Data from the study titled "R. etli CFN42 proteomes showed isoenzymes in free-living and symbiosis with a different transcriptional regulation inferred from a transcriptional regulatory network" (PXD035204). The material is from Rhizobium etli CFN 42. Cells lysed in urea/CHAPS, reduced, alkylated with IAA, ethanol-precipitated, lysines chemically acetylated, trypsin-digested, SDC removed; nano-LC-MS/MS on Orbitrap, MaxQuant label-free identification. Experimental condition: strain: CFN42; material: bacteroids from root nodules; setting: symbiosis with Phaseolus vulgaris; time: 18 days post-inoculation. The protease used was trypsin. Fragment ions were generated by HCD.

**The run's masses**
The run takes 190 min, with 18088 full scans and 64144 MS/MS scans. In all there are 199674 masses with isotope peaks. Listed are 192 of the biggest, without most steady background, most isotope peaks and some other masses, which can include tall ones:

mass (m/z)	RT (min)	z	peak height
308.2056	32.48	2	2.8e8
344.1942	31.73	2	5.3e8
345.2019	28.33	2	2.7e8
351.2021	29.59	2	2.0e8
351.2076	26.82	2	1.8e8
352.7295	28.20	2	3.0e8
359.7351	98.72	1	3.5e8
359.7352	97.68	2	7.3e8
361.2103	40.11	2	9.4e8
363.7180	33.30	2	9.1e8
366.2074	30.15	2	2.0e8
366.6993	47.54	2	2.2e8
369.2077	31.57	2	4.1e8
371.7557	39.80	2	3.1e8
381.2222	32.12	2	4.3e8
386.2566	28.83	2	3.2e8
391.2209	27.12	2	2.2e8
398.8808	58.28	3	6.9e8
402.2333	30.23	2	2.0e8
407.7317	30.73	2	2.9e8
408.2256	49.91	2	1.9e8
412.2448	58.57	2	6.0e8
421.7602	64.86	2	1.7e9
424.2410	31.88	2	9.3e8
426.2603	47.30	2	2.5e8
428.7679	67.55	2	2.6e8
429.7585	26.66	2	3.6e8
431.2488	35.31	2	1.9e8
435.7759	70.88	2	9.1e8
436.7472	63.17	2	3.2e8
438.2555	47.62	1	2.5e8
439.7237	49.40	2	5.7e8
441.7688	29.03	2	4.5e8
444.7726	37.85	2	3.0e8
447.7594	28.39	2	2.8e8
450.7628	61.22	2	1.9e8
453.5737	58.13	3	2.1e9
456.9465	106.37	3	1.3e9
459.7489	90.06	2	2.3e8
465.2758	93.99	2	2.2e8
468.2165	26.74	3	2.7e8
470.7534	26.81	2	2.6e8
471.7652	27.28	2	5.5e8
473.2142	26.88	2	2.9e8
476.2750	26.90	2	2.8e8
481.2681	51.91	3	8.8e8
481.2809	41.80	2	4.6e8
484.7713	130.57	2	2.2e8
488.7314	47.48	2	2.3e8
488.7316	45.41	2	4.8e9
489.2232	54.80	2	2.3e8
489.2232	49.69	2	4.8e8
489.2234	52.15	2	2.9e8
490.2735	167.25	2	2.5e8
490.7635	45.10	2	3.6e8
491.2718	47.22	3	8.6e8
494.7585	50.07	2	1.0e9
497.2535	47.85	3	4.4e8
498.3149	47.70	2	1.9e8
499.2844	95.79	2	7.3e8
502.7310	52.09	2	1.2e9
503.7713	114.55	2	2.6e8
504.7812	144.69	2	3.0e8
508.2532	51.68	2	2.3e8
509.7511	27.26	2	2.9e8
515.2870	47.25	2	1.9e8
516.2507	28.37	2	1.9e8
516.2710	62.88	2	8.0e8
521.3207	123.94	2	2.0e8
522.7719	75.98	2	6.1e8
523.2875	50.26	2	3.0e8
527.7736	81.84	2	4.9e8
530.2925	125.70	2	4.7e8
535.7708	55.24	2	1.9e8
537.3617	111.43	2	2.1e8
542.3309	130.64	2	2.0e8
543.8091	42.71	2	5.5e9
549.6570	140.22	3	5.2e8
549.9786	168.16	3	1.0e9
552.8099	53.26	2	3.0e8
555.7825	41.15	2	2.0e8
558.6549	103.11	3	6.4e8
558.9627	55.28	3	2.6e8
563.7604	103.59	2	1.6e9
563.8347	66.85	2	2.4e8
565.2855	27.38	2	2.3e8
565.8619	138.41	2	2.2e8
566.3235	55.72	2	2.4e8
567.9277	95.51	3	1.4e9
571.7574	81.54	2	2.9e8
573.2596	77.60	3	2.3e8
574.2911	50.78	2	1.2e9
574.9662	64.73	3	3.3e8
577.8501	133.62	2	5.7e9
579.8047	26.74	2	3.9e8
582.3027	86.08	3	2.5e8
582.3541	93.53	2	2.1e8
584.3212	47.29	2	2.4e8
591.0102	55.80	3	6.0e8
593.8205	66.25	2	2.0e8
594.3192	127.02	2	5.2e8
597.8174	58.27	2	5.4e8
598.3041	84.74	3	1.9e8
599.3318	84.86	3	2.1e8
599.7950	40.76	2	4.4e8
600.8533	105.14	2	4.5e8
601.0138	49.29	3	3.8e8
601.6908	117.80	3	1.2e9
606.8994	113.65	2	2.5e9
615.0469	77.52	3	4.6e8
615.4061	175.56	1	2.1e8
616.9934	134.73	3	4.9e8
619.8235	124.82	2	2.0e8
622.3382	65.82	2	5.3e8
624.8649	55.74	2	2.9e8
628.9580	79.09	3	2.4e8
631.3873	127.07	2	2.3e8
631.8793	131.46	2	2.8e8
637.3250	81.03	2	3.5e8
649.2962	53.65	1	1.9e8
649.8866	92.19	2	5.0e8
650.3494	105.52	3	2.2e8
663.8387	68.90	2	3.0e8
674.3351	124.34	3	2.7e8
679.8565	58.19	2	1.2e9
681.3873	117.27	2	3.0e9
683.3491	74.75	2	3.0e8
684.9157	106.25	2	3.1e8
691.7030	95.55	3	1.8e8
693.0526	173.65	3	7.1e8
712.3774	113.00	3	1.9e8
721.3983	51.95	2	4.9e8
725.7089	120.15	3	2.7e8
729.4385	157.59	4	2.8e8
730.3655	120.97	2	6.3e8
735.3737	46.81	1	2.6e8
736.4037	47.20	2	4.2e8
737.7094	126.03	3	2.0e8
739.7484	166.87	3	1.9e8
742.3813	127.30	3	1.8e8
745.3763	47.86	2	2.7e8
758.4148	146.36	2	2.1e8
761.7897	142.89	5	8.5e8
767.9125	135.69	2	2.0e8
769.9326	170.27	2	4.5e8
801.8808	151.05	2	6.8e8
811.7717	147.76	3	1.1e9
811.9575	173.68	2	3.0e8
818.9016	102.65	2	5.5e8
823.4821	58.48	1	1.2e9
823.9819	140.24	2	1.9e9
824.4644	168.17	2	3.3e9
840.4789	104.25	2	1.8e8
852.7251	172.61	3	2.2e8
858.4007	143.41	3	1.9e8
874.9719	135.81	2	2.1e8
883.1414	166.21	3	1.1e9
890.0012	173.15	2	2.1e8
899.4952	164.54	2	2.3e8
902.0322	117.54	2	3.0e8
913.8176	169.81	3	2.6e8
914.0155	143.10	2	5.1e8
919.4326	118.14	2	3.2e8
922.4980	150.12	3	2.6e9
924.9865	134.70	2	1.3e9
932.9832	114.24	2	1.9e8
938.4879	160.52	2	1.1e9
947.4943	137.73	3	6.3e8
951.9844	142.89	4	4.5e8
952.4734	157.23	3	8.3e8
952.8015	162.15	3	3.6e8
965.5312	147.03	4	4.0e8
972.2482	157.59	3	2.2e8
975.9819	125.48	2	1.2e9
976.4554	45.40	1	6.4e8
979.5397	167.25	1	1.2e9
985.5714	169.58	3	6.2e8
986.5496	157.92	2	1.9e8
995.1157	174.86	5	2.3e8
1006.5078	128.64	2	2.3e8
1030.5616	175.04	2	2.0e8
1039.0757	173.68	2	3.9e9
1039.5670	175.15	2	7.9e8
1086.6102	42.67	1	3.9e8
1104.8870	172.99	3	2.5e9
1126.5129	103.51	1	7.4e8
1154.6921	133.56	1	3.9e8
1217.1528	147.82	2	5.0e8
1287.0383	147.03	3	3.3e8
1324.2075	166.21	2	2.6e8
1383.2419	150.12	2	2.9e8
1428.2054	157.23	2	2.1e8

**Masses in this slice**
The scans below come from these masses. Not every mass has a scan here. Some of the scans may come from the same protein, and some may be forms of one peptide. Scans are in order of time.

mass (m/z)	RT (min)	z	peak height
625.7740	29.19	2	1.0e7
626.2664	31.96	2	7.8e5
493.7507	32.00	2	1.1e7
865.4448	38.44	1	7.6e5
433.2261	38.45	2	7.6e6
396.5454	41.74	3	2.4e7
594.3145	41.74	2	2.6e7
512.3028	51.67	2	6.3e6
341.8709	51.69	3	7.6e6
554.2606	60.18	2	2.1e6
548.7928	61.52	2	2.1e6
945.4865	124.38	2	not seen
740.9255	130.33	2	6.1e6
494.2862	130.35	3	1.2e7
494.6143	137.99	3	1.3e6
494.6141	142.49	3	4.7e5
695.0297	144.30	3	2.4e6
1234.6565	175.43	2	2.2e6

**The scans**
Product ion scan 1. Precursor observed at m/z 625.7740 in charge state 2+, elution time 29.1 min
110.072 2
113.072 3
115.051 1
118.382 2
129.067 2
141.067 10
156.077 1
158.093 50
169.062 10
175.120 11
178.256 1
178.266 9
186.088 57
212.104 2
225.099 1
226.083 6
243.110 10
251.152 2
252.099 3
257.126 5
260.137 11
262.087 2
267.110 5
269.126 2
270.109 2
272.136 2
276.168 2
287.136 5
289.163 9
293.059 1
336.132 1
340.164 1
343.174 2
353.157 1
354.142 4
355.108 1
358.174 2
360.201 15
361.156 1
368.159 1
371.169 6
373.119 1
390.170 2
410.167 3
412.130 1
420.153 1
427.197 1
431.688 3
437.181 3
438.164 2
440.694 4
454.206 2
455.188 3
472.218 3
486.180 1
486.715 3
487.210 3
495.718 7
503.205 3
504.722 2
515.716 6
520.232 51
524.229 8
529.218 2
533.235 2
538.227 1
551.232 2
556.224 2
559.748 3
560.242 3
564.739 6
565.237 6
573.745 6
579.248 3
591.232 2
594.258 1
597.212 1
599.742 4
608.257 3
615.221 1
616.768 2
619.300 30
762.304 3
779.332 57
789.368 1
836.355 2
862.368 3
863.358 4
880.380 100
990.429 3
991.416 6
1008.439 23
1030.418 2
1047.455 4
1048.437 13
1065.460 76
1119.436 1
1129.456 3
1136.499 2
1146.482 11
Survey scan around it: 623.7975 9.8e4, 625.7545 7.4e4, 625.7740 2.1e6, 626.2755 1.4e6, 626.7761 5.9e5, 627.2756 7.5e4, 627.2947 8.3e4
ID: NAGQTC(cam)VC(cam)ANR - 99%
Peak annotations: 880.38 y7 | 1065.46 y9 | 779.33 y6 | 186.09 b2 | 520.23 y4 | 158.09 a2 | 619.30 y5 | 1008.44 y8 | 360.20 y3 | 1048.44 y9-NH3 | 175.12 y1 | 243.11 b3 | 169.06 b2-NH3 | 289.16 y2 | 524.23 y9-H2O^2 | 495.72 y8-H2O^2 | 371.17 b4 | 991.42 y8-NH3 | 226.08 b3-NH3 | 257.13 internal AGQ | 287.14 internal GQT | 354.14 b4-NH3 | 1047.46 y9-H2O | 440.69 y7^2 | 863.36 y7-NH3 | 862.37 y7-H2O | 503.21 y4-NH3 | 472.22 b5 | 431.69 y7-H2O^2 | 762.30 y6-NH3 | 559.75 y10-H2O^2 | 455.19 b5-NH3 | 990.43 y8-H2O | 560.24 y10-NH3^2 | 129.07 internal AG | 390.17 y6^2 | 343.17 y3-NH3 | 454.21 b5-H2O | 262.09 internal TC(cam) | 504.72 y8^2 | 272.14 y2-NH3 | 1136.50 y10 | 269.13 internal GQT-H2O | 616.77 p-H2O^2 | 358.17 internal AGQT | 533.24 y9^2 | 225.10 b3-H2O | 615.22 b6-NH3 | 353.16 b4-H2O | 361.16 internal TC(cam)V

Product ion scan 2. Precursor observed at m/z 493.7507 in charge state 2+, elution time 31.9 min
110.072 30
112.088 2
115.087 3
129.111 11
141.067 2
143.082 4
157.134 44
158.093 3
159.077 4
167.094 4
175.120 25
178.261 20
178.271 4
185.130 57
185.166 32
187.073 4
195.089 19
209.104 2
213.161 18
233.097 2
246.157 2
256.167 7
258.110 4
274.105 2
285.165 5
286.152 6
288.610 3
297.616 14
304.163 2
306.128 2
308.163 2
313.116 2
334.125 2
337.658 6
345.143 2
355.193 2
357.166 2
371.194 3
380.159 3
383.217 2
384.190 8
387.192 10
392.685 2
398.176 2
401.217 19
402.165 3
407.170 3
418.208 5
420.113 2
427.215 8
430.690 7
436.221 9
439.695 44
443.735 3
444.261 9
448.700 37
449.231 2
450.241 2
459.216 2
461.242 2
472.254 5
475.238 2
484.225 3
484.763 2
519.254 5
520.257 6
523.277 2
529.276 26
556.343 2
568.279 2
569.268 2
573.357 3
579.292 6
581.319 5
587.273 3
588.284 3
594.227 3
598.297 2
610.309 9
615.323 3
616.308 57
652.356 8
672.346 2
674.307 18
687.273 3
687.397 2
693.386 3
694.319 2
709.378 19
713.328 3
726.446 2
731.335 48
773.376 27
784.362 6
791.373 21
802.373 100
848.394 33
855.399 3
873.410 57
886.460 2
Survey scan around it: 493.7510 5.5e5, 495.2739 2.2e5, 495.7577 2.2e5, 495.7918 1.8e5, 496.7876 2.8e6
ID: IAADSGAPER - 99%
Peak annotations: 802.37 y8 | 616.31 y6 | 873.41 y9 | 185.13 b2 | 731.34 y7 | 157.13 a2 | 529.28 y5 | 175.12 y1 | 401.22 y3 | 384.19 y3-NH3 | 256.17 b3 | 286.15 y2-H2O | 784.36 y8-H2O | 472.25 y4 | 258.11 internal AAD | 187.07 internal AD | 159.08 internal AD-CO | 143.08 internal AA | 115.09 internal AA-CO | 371.19 b4 | 855.40 y9-H2O | 158.09 y1-NH3 | 713.33 y7-H2O | 274.11 internal ADS | 112.09 immonium R-NH3 | 598.30 y6-H2O | 304.16 y2 | 392.69 y8-H2O^2 | 357.17 y7-H2O^2 | 568.28 b7-H2O | 345.14 internal AADS

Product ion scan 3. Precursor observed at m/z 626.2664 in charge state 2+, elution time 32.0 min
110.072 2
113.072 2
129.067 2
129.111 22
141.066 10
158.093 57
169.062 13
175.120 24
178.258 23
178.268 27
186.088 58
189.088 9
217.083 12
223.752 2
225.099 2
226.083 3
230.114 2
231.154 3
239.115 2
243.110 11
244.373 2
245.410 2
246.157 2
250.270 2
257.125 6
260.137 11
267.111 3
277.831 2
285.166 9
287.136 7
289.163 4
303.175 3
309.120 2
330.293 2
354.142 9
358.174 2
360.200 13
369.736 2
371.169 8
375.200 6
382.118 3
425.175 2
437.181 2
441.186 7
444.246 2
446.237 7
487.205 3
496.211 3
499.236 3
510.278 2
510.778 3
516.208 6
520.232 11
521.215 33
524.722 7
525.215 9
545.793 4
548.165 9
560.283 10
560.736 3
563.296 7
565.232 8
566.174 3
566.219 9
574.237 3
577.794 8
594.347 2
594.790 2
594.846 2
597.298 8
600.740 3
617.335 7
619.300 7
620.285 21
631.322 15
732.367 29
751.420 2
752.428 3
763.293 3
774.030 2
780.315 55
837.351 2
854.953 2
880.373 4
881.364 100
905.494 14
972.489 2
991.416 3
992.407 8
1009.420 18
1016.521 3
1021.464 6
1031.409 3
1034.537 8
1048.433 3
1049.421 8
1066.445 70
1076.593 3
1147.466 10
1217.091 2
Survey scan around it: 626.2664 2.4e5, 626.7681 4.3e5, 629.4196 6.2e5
ID: NAGQTC(cam)VC(cam)AN(deam)R - 30% or none of these - 70%
Peak annotations: 881.36 y7 | 1066.45 y9 | 186.09 b2 | 158.09 a2 | 780.32 y6 | 521.22 y4 | 175.12 y1 | 620.29 y5 | 1009.42 y8 | 169.06 b2-NH3 | 243.11 b3 | 525.22 y9-NH3^2 | 354.14 b4-NH3 | 1049.42 y9-NH3 | 371.17 b4 | 524.72 y9-H2O^2 | 441.19 y7^2 | 287.14 internal GQT | 257.13 internal AGQ | 226.08 b3-NH3 | 496.21 y8-H2O^2 | 991.42 y8-H2O | 560.74 y10-NH3^2 | 1048.43 y9-H2O | 763.29 y6-NH3 | 225.10 b3-H2O | 358.17 internal AGQT | 129.07 internal AG | 230.11 internal QT

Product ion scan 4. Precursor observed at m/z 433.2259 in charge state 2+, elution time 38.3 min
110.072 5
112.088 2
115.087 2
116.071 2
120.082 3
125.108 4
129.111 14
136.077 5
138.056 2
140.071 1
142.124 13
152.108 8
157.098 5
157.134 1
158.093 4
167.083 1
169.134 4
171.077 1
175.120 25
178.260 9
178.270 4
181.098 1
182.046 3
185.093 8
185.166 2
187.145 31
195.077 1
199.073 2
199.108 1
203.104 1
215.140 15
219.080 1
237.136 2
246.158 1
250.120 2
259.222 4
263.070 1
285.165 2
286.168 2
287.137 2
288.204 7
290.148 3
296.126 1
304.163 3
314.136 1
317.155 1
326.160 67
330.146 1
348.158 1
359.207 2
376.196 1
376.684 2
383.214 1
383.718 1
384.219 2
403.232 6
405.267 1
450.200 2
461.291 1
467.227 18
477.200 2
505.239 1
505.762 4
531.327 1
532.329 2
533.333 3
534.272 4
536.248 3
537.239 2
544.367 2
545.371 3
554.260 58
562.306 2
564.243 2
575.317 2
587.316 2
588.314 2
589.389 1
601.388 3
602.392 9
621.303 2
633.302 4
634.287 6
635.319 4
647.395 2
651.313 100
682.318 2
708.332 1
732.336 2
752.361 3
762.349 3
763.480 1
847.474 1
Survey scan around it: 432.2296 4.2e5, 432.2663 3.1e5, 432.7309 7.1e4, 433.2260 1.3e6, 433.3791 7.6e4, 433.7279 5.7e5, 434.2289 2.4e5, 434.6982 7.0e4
ID: LTPSYER - 95%
Peak annotations: 651.31 y5 | 326.16 y5^2 | 554.26 y4 | 187.15 a2 | 175.12 y1 | 467.23 y3 | 215.14 b2 | 185.09 internal PS | 634.29 y5-NH3 | 136.08 immonium Y | 157.10 internal PS-CO | 633.30 y5-H2O | 158.09 y1-NH3 | 752.36 y6 | 304.16 y2 | 536.25 y4-H2O | 477.20 internal PSYE | 450.20 y3-NH3 | 376.68 y6^2 | 287.14 y2-NH3 | 112.09 immonium R-NH3 | 537.24 y4-NH3 | 181.10 internal TP-H2O | 330.15 internal PSY-H2O | 348.16 internal PSY | 317.16 y5-H2O^2 | 199.11 internal TP | 167.08 internal PS-H2O

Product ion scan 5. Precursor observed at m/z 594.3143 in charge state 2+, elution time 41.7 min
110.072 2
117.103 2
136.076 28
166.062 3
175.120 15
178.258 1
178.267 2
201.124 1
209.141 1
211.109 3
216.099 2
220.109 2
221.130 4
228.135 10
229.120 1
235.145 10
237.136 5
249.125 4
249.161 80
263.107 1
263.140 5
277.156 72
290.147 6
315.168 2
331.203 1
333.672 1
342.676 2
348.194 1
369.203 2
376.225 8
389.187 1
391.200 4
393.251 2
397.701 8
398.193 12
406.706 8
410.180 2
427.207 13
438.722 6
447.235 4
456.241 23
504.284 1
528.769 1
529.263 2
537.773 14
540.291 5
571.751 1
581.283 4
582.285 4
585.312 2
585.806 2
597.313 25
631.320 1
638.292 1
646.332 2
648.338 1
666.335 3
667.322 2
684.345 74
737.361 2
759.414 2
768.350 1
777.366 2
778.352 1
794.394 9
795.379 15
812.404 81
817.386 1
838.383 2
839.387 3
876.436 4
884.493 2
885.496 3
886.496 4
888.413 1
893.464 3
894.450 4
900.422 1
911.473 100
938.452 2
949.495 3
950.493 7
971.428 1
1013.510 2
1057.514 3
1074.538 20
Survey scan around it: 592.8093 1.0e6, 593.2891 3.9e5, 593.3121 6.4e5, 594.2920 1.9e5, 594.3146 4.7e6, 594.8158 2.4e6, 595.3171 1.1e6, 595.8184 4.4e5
ID: IYVQSGIHDR - 99%
Peak annotations: 911.47 y8 | 812.40 y7 | 249.16 a2 | 684.35 y6 | 277.16 b2 | 136.08 immonium Y | 597.31 y5 | 456.24 y8^2 | 1074.54 y9 | 795.38 y7-NH3 | 175.12 y1 | 537.77 y9^2 | 427.21 y3 | 398.19 y7-NH3^2 | 235.15 internal YV-CO | 228.14 internal VQ | 794.39 y7-H2O | 406.71 y7^2 | 397.70 y7-H2O^2 | 376.23 b3 | 290.15 y2 | 263.14 internal YV | 540.29 y4 | 894.45 y8-NH3 | 447.24 y8-H2O^2 | 391.20 internal YVQ | 893.46 y8-H2O | 666.34 y6-H2O | 1057.51 y9-NH3 | 315.17 internal VQS | 216.10 internal QS | 1013.51 b9 | 410.18 y3-NH3 | 585.31 p-H2O^2 | 667.32 y6-NH3 | 585.81 p-NH3^2 | 529.26 y9-NH3^2 | 110.07 immonium H | 342.68 y6^2 | 504.28 b4 | 648.34 b6 | 528.77 y9-H2O^2 | 333.67 y6-H2O^2

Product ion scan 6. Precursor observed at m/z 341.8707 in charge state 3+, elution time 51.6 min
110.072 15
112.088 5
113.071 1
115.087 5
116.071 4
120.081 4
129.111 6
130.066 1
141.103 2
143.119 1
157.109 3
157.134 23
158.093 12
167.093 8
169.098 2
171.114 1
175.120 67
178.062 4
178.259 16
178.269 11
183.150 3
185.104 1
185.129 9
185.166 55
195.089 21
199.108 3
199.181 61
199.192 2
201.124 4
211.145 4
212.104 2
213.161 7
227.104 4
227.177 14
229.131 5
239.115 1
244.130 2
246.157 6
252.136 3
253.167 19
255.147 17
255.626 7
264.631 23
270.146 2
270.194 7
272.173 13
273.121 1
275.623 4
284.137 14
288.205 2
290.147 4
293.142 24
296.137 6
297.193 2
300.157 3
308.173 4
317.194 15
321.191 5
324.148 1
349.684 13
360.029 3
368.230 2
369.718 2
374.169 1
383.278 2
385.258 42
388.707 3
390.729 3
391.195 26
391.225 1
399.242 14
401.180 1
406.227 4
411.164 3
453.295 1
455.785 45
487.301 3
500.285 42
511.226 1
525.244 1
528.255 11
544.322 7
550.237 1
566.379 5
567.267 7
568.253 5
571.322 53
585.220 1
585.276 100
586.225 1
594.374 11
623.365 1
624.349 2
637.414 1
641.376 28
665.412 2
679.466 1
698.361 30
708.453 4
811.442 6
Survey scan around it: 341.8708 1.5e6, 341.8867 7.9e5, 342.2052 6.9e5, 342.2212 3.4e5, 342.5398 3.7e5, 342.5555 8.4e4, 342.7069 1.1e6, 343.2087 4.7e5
ID: VILIGHTDR - 99%
Peak annotations: 585.28 y5 | 175.12 y1 | 185.17 a2 | 698.36 y6 | 391.20 y3 | 293.14 y5^2 | 264.63 y4^2 | 195.09 internal GH | 110.07 immonium H | 284.14 y5-H2O^2 | 349.68 y6^2 | 158.09 y1-NH3 | 528.26 y4 | 167.09 internal GH-CO | 213.16 b2 | 255.63 y4-H2O^2 | 567.27 y5-H2O | 811.44 y7 | 296.14 internal GHT | 112.09 immonium R-NH3 | 568.25 y5-NH3 | 290.15 y2 | 406.23 y7^2 | 308.17 internal IGH | 411.16 internal GHTD | 157.11 y1-H2O | 374.17 y3-NH3 | 143.12 internal IG-CO | 511.23 y4-NH3 | 171.11 internal IG | 239.12 internal HT | 273.12 y2-NH3
Probable co-eluting peptide: LLRPGGLAAR (3+, m/z 341.89): 227.18 b2 | 246.16 y2 | 317.19 y3 | 383.28 b3 | 487.30 y5 | 544.32 y6 | 594.37 b6 | 641.38 y7

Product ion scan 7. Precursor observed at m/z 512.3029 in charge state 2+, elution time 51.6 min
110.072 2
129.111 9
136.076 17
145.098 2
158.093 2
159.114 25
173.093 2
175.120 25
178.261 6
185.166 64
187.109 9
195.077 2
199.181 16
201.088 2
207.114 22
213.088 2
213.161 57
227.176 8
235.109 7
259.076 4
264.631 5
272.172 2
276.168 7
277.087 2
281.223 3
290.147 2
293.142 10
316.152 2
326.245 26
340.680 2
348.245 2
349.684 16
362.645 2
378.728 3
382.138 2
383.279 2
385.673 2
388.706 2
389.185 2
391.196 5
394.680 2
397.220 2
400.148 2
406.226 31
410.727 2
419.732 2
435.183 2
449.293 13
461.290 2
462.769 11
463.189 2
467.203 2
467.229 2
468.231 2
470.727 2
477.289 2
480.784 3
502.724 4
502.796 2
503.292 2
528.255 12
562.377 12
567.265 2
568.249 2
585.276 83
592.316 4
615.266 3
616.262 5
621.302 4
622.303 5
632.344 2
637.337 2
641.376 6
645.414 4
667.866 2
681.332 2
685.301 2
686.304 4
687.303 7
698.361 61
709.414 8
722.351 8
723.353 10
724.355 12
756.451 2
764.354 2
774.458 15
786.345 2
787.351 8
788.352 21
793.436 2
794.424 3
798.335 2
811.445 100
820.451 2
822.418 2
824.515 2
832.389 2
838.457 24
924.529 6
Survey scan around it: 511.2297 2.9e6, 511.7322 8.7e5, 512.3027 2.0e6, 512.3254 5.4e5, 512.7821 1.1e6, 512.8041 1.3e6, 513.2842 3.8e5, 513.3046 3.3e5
Same neutral mass as scan 6, in a different charge state and at about the same time. Shared peaks include scan 6's y4, y4^2, y5, y5^2, y6, y6^2, y7 and y7^2.
ID: VILIGHTDR - 99%
Peak annotations: 811.45 y7 | 585.28 y5 | 185.17 a2 | 698.36 y6 | 213.16 b2 | 406.23 y7^2 | 326.25 b3 | 175.12 y1 | 349.68 y6^2 | 199.18 internal IL-CO | 528.26 y4 | 462.77 y8^2 | 293.14 y5^2 | 227.18 internal IL | 924.53 y8 | 264.63 y4^2 | 391.20 y3 | 794.42 y7-NH3 | 397.22 y7-H2O^2 | 110.07 immonium H | 793.44 y7-H2O | 567.27 y5-H2O | 290.15 y2 | 340.68 y6-H2O^2 | 568.25 y5-NH3 | 158.09 y1-NH3 | 681.33 y6-NH3 | 503.29 p-H2O^2

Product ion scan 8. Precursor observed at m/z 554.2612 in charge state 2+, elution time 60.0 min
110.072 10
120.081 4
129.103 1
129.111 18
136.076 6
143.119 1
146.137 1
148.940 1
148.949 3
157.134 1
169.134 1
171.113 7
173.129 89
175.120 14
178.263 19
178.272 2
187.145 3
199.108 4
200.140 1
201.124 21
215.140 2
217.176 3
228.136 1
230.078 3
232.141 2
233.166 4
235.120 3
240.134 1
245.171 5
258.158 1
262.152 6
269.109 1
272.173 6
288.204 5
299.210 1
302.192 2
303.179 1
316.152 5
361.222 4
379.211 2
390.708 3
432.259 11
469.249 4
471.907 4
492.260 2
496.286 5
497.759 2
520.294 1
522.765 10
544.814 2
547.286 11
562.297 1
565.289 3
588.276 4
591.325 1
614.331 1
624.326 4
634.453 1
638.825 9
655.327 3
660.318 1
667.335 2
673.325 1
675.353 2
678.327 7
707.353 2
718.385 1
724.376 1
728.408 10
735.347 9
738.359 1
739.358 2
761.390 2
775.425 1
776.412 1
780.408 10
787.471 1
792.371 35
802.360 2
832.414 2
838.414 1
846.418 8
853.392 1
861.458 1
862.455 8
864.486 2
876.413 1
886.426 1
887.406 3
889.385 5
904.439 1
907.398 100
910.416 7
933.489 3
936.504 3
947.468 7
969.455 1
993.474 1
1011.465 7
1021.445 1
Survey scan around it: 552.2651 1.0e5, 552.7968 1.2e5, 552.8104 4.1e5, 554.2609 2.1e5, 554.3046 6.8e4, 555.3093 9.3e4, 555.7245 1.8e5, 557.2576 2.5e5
ID: SIDGGMDAVSR - 99%
Peak annotations: 907.40 y9 | 173.13 a2 | 792.37 y8 | 201.12 b2 | 175.12 y1 | 547.29 y5 | 432.26 y4 | 735.35 y7 | 171.11 internal AV | 678.33 y6 | 262.15 y2 | 316.15 b3 | 889.39 y9-H2O | 361.22 y3 | 230.08 internal DGG | 660.32 y6-H2O | 143.12 internal AV-CO

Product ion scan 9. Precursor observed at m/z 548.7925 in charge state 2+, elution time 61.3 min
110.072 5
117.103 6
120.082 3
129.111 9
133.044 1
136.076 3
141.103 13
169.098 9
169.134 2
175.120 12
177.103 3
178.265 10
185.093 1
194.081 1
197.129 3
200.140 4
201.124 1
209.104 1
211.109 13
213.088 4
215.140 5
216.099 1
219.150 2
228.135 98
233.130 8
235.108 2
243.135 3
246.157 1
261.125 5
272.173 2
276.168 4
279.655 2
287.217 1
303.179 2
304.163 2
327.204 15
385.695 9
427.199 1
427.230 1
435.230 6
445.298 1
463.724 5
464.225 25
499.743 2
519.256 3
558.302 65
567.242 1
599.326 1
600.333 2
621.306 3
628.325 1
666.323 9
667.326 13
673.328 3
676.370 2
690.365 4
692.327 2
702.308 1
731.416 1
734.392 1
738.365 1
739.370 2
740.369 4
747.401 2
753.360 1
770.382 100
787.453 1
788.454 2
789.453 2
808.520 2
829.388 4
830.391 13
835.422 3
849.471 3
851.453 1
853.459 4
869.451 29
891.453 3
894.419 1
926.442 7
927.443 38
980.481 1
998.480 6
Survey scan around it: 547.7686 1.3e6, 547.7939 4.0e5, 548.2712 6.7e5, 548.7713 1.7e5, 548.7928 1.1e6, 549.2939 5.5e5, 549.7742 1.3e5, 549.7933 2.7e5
ID: VQVPDPASGAR - 99%
Peak annotations: 770.38 y8 | 228.14 b2 | 558.30 y6 | 869.45 y9 | 327.20 b3 | 211.11 b2-NH3 | 141.10 internal PA-CO | 175.12 y1 | 385.70 y8^2 | 169.10 internal PA | 435.23 y9^2 | 200.14 a2 | 213.09 internal PD | 673.33 y7 | 197.13 internal VP | 279.66 y6^2 | 169.13 internal VP-CO | 303.18 y3 | 980.48 y10-NH3 | 246.16 y2 | 216.10 internal ASG | 753.36 y8-NH3 | 185.09 internal PD-CO

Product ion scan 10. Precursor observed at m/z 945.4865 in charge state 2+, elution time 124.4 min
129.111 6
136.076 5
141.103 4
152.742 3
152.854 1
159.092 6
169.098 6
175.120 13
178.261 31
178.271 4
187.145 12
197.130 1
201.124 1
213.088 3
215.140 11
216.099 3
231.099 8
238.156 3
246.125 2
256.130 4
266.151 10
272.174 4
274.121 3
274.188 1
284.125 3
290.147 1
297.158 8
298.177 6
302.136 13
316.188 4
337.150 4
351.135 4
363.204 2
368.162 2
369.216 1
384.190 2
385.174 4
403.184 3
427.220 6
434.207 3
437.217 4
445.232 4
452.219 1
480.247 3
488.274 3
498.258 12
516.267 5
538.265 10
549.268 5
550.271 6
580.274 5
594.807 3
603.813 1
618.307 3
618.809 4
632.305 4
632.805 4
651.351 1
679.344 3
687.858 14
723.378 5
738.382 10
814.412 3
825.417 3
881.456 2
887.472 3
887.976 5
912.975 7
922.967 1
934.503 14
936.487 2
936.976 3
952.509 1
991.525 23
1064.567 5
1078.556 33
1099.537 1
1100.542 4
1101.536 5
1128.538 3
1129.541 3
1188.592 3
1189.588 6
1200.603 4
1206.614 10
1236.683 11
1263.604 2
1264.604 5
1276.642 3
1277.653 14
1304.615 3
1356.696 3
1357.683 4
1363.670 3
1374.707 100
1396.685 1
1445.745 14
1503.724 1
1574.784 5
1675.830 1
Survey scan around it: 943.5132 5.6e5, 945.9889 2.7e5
ID: TLTEAPAQSGPVSITFDR - 99%
Peak annotations: 1374.71 y13 | 1078.56 y10 | 991.53 y9 | 934.50 y8 | 687.86 y13^2 | 1445.75 y14 | 1277.65 y12 | 175.12 y1 | 302.14 internal TEA | 187.15 a2 | 498.26 b5-H2O | 215.14 b2 | 1206.61 y11 | 738.38 y6 | 538.27 y4 | 231.10 internal TE | 297.16 internal PAQ | 298.18 b3-H2O | 427.22 b4-H2O | 169.10 internal AP | 1189.59 y11-NH3 | 723.38 y14^2 | 516.27 b5 | 1574.78 y15 | 1357.68 y13-NH3 | 437.22 y3 | 316.19 b3 | 141.10 internal AP-CO | 445.23 b4 | 284.13 internal TEA-H2O | 679.34 y13-NH3^2 | 488.27 a5 | 1356.70 y13-H2O | 216.10 internal QS | 594.81 y11-H2O^2 | 936.98 p-NH3^2 | 213.09 internal TE-H2O | 384.19 internal PAQS | 936.49 p-H2O^2 | 651.35 y5 | 290.15 y2 | 201.12 internal SI | 197.13 b2-H2O | 1675.83 y16 | 603.81 y11^2

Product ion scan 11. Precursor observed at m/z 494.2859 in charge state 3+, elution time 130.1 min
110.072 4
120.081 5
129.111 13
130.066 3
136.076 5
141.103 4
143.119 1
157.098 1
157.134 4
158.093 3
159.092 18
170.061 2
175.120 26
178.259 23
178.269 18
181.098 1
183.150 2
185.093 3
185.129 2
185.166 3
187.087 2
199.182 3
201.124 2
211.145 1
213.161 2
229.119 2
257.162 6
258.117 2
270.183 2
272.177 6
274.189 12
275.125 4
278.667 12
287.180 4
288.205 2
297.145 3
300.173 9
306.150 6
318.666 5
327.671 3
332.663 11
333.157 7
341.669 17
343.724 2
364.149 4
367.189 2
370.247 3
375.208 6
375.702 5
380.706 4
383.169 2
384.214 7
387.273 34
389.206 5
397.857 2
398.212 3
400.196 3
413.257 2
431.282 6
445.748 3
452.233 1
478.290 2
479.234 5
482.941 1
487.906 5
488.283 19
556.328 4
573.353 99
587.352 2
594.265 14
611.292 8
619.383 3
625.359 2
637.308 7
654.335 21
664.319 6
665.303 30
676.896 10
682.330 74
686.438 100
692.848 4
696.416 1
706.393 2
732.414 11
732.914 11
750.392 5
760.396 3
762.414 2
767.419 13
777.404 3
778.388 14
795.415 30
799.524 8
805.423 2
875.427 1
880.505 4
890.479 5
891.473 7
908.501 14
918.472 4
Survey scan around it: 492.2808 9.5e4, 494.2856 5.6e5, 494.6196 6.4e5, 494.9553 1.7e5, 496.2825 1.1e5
ID: QDRPNAILWLVR - 99%
Peak annotations: 686.44 y5 | 573.35 y4 | 682.33 b6 | 387.27 y3 | 795.42 b7 | 665.30 b6-NH3 | 175.12 y1 | 654.34 a6 | 488.28 p-H2O^3 | 159.09 immonium W | 341.67 b6^2 | 778.39 b7-NH3 | 908.50 b8 | 594.27 b5-NH3 | 767.42 a7 | 274.19 y2 | 278.67 y4-NH3^2 | 332.66 b6-H2O^2 | 676.90 y11^2 | 300.17 internal LW | 799.52 y6 | 611.29 b5 | 333.16 b6-NH3^2 | 891.47 b8-NH3 | 272.18 internal LW-CO | 306.15 b5^2 | 257.16 y2-NH3 | 664.32 b6-H2O | 479.23 b4-H2O | 389.21 b7-H2O^2 | 157.13 internal AI-CO | 880.51 a8 | 287.18 y4^2 | 556.33 y4-NH3 | 297.15 b5-H2O^2 | 400.20 b3 | 185.17 internal LV-CO | 777.40 b7-H2O | 370.25 y3-NH3 | 619.38 y10^2 | 158.09 y1-NH3 | 445.75 b8-H2O^2 | 398.21 b7^2 | 185.13 internal AI | 413.26 y10^3 | 213.16 internal LV | 343.72 y5^2 | 383.17 b3-NH3

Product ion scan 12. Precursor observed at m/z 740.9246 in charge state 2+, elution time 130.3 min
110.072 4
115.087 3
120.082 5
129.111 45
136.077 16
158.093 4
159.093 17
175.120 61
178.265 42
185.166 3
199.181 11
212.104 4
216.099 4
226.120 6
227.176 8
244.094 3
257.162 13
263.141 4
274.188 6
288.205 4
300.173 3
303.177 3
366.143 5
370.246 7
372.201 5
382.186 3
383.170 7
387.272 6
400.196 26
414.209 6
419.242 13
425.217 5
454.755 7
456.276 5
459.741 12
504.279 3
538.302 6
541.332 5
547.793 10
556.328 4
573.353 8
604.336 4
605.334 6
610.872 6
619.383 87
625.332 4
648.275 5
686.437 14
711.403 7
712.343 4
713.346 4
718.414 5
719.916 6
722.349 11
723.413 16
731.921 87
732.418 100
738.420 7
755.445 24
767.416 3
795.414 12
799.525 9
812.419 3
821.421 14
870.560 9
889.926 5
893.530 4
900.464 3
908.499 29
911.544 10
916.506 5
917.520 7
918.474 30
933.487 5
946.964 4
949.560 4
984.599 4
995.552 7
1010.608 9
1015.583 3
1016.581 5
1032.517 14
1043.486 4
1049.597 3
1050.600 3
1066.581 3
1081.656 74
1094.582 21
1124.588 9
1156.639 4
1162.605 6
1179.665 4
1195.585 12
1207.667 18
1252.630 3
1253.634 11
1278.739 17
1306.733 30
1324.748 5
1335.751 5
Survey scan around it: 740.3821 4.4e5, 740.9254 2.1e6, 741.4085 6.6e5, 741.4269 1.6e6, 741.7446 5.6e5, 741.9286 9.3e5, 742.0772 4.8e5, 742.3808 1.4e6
The same neutral mass as scan 11, at another charge and at about the same time. Shared peaks include that scan's b8, y1, y2, y3, y4, y5, y6 and y10^2.
ID: QDRPNAILWLVR - 99%
Peak annotations: 732.42 p-NH3^2 | 731.92 p-H2O^2 | 619.38 y10^2 | 1081.66 y9 | 175.12 y1 | 1306.73 b11 | 908.50 b8 | 400.20 b3 | 1094.58 b9 | 1207.67 b10 | 1278.74 a11 | 159.09 immonium W | 686.44 y5 | 257.16 y2-NH3 | 795.41 b7 | 199.18 internal IL-CO | 547.79 b9^2 | 799.53 y6 | 870.56 y7 | 573.35 y4 | 227.18 internal IL | 370.25 y3-NH3 | 454.76 b8^2 | 383.17 b3-NH3 | 610.87 y10-NH3^2 | 274.19 y2 | 387.27 y3 | 1335.75 y11-NH3 | 541.33 y9^2 | 372.20 a3 | 1179.67 a10 | 984.60 y8 | 212.10 internal PN | 158.09 y1-NH3 | 604.34 b10^2 | 556.33 y4-NH3 | 216.10 a2 | 382.19 b3-H2O | 244.09 b2 | 1066.58 a9 | 300.17 internal LW | 767.42 a7

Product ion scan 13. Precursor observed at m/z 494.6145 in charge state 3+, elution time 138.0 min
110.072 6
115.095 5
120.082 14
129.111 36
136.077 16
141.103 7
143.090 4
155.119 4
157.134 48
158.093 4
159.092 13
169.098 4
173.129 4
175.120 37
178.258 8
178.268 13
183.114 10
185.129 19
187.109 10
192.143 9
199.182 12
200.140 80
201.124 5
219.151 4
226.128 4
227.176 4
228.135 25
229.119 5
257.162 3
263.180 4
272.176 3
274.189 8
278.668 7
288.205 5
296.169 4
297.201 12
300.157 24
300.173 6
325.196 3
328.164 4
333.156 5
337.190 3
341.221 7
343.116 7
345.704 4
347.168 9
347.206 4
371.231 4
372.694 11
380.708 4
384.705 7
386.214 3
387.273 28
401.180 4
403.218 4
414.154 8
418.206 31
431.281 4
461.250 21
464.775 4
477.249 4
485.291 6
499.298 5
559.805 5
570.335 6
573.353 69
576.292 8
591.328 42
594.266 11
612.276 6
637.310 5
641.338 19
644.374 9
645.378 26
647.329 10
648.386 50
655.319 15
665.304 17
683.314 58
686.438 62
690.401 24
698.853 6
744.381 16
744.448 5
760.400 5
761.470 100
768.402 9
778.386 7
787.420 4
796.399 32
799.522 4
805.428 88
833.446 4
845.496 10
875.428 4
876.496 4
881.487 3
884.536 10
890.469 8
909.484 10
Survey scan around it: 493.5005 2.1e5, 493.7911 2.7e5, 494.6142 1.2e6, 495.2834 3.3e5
Compared with scan 11, this peptide measures about 0.99 Da heavier. The peaks in common include that scan's y1, y2, y3, y4, y5 and y6. Shifted by that mass: that scan's b3 to 401.18, b5 to 612.28, b6 to 683.31, b7 to 796.40, b8 to 909.48.
ID: Q(deam)DRPNAILWLVR - 95%
Peak annotations: 573.35 y4 | 686.44 y5 | 683.31 b6 | 175.12 y1 | 796.40 b7 | 387.27 y3 | 665.30 b6-H2O | 655.32 a6 | 159.09 immonium W | 594.27 b5-H2O | 909.48 b8 | 768.40 a7 | 274.19 y2 | 278.67 y4-NH3^2 | 778.39 b7-H2O | 612.28 b5 | 333.16 b6-H2O^2 | 158.09 y1-NH3 | 401.18 b3 | 799.52 y6 | 257.16 y2-NH3 | 881.49 a8

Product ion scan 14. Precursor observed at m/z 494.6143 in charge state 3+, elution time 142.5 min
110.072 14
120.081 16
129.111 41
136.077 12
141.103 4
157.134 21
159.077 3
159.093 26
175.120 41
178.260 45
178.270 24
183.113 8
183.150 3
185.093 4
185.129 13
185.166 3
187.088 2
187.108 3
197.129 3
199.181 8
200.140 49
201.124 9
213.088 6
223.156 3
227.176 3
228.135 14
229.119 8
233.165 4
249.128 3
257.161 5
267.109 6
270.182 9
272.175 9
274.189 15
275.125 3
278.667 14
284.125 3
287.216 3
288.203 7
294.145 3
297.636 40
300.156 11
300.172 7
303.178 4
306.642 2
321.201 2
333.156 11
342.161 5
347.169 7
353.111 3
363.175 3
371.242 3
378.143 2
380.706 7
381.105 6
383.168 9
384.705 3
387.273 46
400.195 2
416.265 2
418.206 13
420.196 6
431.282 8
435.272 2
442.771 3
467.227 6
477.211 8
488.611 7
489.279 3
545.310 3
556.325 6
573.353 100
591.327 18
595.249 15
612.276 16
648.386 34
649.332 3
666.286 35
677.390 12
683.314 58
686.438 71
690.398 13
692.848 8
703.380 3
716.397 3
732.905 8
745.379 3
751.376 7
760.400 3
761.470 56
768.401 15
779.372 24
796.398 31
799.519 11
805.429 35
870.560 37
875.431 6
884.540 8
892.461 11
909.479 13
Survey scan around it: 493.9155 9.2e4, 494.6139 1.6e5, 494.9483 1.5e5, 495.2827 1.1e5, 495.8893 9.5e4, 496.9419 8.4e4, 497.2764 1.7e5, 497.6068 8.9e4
Same precursor as scan 13, but 4 min later. A modification may sit on another residue here, which would move the fragments between the two sites. Shared peaks include scan 13's b7, b8, y1, y2, y3, y4, y5 and y6.
ID: QDRPN(deam)AILWLVR - 98%
Peak annotations: 573.35 y4 | 686.44 y5 | 683.31 b6 | 387.27 y3 | 175.12 y1 | 297.64 b5-H2O^2 | 870.56 y7 | 666.29 b6-NH3 | 796.40 b7 | 159.09 immonium W | 779.37 b7-NH3 | 157.13 internal AI-CO | 612.28 b5 | 595.25 b5-NH3 | 768.40 a7 | 274.19 y2 | 278.67 y4-NH3^2 | 909.48 b8 | 185.13 internal AI | 677.39 y11^2 | 892.46 b8-NH3 | 300.16 internal N(deam)AI | 799.52 y6 | 333.16 b6-H2O^2 | 272.18 internal LW-CO | 383.17 b3-NH3 | 199.18 internal IL-CO | 300.17 internal LW | 488.61 p-H2O^3 | 213.09 internal PN(deam) | 556.33 y4-NH3 | 257.16 y2-NH3 | 342.16 b6^2 | 185.09 internal PN(deam)-CO | 227.18 internal IL | 249.13 b4^2 | 284.13 internal PN(deam)A | 306.64 b5^2 | 400.20 b3

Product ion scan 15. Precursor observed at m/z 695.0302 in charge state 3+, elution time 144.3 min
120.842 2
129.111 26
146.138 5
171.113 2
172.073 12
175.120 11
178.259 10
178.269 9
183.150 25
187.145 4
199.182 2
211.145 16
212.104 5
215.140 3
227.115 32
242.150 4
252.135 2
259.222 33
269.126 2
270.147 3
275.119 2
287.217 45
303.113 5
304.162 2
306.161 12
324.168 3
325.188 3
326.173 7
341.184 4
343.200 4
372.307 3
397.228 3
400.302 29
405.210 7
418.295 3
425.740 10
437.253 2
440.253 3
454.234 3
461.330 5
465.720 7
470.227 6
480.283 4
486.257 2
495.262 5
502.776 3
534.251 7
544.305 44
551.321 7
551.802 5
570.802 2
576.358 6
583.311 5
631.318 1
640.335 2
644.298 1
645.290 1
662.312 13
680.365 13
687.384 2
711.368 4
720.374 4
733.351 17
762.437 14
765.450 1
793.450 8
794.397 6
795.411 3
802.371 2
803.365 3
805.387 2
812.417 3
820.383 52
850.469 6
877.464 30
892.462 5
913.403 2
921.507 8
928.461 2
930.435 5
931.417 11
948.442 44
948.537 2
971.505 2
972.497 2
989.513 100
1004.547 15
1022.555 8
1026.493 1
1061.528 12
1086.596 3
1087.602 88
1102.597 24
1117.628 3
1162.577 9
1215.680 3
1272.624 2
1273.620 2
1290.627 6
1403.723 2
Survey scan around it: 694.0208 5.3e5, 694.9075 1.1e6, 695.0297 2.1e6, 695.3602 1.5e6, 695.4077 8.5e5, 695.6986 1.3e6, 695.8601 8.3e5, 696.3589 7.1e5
ID: PLPTAAELGATLQSAQETER - 99%
Peak annotations: 820.38 y7 | 948.44 y8 | 183.15 a2 | 733.35 y6 | 211.15 b2 | 1004.55 b11-H2O | 680.37 b7 | 662.31 y5 | 1061.53 y9 | 931.42 y8-NH3 | 175.12 y1 | 1162.58 y10 | 793.45 b8 | 1022.56 b11 | 921.51 b10 | 551.32 b6 | 465.72 y8-H2O^2 | 405.21 y3 | 534.25 y4 | 470.23 internal PTAAE | 1290.63 y12 | 850.47 b9 | 930.44 y8-H2O | 583.31 internal PTAAEL | 242.15 internal LGA | 341.18 internal PTAA | 480.28 b5 | 343.20 internal TLQ | 325.19 internal TLQ-H2O | 1117.63 b12-H2O | 803.37 y7-NH3 | 270.15 internal PTA | 1273.62 y12-H2O 13C | 252.14 internal PTA-H2O | 1272.62 y12-H2O | 928.46 y18-NH3^2 | 802.37 y7-H2O | 304.16 y2 | 1403.72 y13 | 765.45 a8 | 644.30 y5-H2O | 645.29 y5-NH3

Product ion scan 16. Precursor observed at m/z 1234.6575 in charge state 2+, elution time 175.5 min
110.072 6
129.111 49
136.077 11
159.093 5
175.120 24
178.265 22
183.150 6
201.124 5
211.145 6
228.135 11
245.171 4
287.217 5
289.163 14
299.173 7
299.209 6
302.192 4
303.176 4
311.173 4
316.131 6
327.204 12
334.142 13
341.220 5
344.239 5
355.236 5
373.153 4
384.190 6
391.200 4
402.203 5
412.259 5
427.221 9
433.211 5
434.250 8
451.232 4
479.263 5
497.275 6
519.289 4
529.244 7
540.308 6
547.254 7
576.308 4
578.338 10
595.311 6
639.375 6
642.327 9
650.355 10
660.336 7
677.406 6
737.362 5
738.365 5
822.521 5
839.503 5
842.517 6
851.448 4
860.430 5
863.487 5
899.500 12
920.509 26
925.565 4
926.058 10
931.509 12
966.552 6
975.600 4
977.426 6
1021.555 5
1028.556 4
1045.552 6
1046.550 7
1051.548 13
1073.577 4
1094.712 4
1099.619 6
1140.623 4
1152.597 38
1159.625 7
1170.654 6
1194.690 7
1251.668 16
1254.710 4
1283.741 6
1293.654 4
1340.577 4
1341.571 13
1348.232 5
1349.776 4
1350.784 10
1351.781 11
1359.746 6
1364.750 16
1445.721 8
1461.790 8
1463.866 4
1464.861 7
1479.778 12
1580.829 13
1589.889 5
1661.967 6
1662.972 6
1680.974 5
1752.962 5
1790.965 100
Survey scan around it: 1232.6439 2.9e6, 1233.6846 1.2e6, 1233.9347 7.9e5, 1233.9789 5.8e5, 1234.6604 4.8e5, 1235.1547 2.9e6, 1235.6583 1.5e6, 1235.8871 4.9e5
ID: INVLN(deam)PSTMDVLASLPSAGLAEVR - 80% or none of these - 20%
Peak annotations: 175.12 y1 | 899.50 y9 | 327.20 b3 | 228.14 b2 | 1283.74 y13 | 1170.65 y12 | 1099.62 y11 | 299.21 a3

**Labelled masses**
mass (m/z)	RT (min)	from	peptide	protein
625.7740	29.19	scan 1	NAGQTC(cam)VC(cam)ANR	Succinate-semialdehyde dehdyrogenase [NAD(P)+] protein (Q8KIL7)
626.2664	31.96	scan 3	NAGQTC(cam)VC(cam)AN(deam)R (only a guess)	Succinate-semialdehyde dehdyrogenase [NAD(P)+] protein (Q8KIL7), if the peptide is right
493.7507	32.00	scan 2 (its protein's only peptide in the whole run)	IAADSGAPER	hsp (rests on one peptide)
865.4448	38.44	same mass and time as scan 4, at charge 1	LTPSYER	Hypothetical conserved protein (Q2K2T0)
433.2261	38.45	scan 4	LTPSYER	Hypothetical conserved protein (Q2K2T0)
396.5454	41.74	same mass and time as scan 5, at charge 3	IYVQSGIHDR	Succinate-semialdehyde dehdyrogenase [NAD(P)+] protein (Q8KIL7)
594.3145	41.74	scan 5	IYVQSGIHDR	Succinate-semialdehyde dehdyrogenase [NAD(P)+] protein (Q8KIL7)
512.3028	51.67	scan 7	VILIGHTDR	Hypothetical conserved protein (Q2K0C2)
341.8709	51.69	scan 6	VILIGHTDR	Hypothetical conserved protein (Q2K0C2)
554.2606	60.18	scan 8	SIDGGMDAVSR	Hypothetical conserved protein (Q2K0C2)
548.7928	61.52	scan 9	VQVPDPASGAR	Hypothetical conserved protein (Q2K0C2)
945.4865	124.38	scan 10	TLTEAPAQSGPVSITFDR	Hypothetical conserved protein (Q2K0C2)
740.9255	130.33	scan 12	QDRPNAILWLVR	Hypothetical conserved protein (Q2K2T0)
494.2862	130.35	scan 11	QDRPNAILWLVR	Hypothetical conserved protein (Q2K2T0)
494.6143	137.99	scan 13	Q(deam)DRPNAILWLVR	Hypothetical conserved protein (Q2K2T0)
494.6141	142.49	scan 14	QDRPN(deam)AILWLVR	Hypothetical conserved protein (Q2K2T0)
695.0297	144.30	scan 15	PLPTAAELGATLQSAQETER	Hypothetical conserved protein (Q2K2T0)
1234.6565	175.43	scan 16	INVLN(deam)PSTMDVLASLPSAGLAEVR (uncertain)	Succinate-semialdehyde dehdyrogenase [NAD(P)+] protein (Q8KIL7), if the peptide is right

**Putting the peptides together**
- Scans 1 and 5: 2 peptides of Succinate-semialdehyde dehdyrogenase [NAD(P)+] protein (RHE_PD00091, Q8KIL7). These scans cover residues 294-314 of its 495 residues. Scans 3 and 16 may belong here too.
- Scans 4, 11, 12, 13, 14 and 15: 3 peptides of Hypothetical conserved protein (RHE_CH04113, Q2K2T0). These scans cover residues 102-113 and 176-202 of its 233 residues.
- Scans 6, 7, 8, 9 and 10: 4 peptides of Hypothetical conserved protein (RHE_PE00129, Q2K0C2). These scans cover residues 30-47, 101-111, 148-158 and 578-586 of its 653 residues.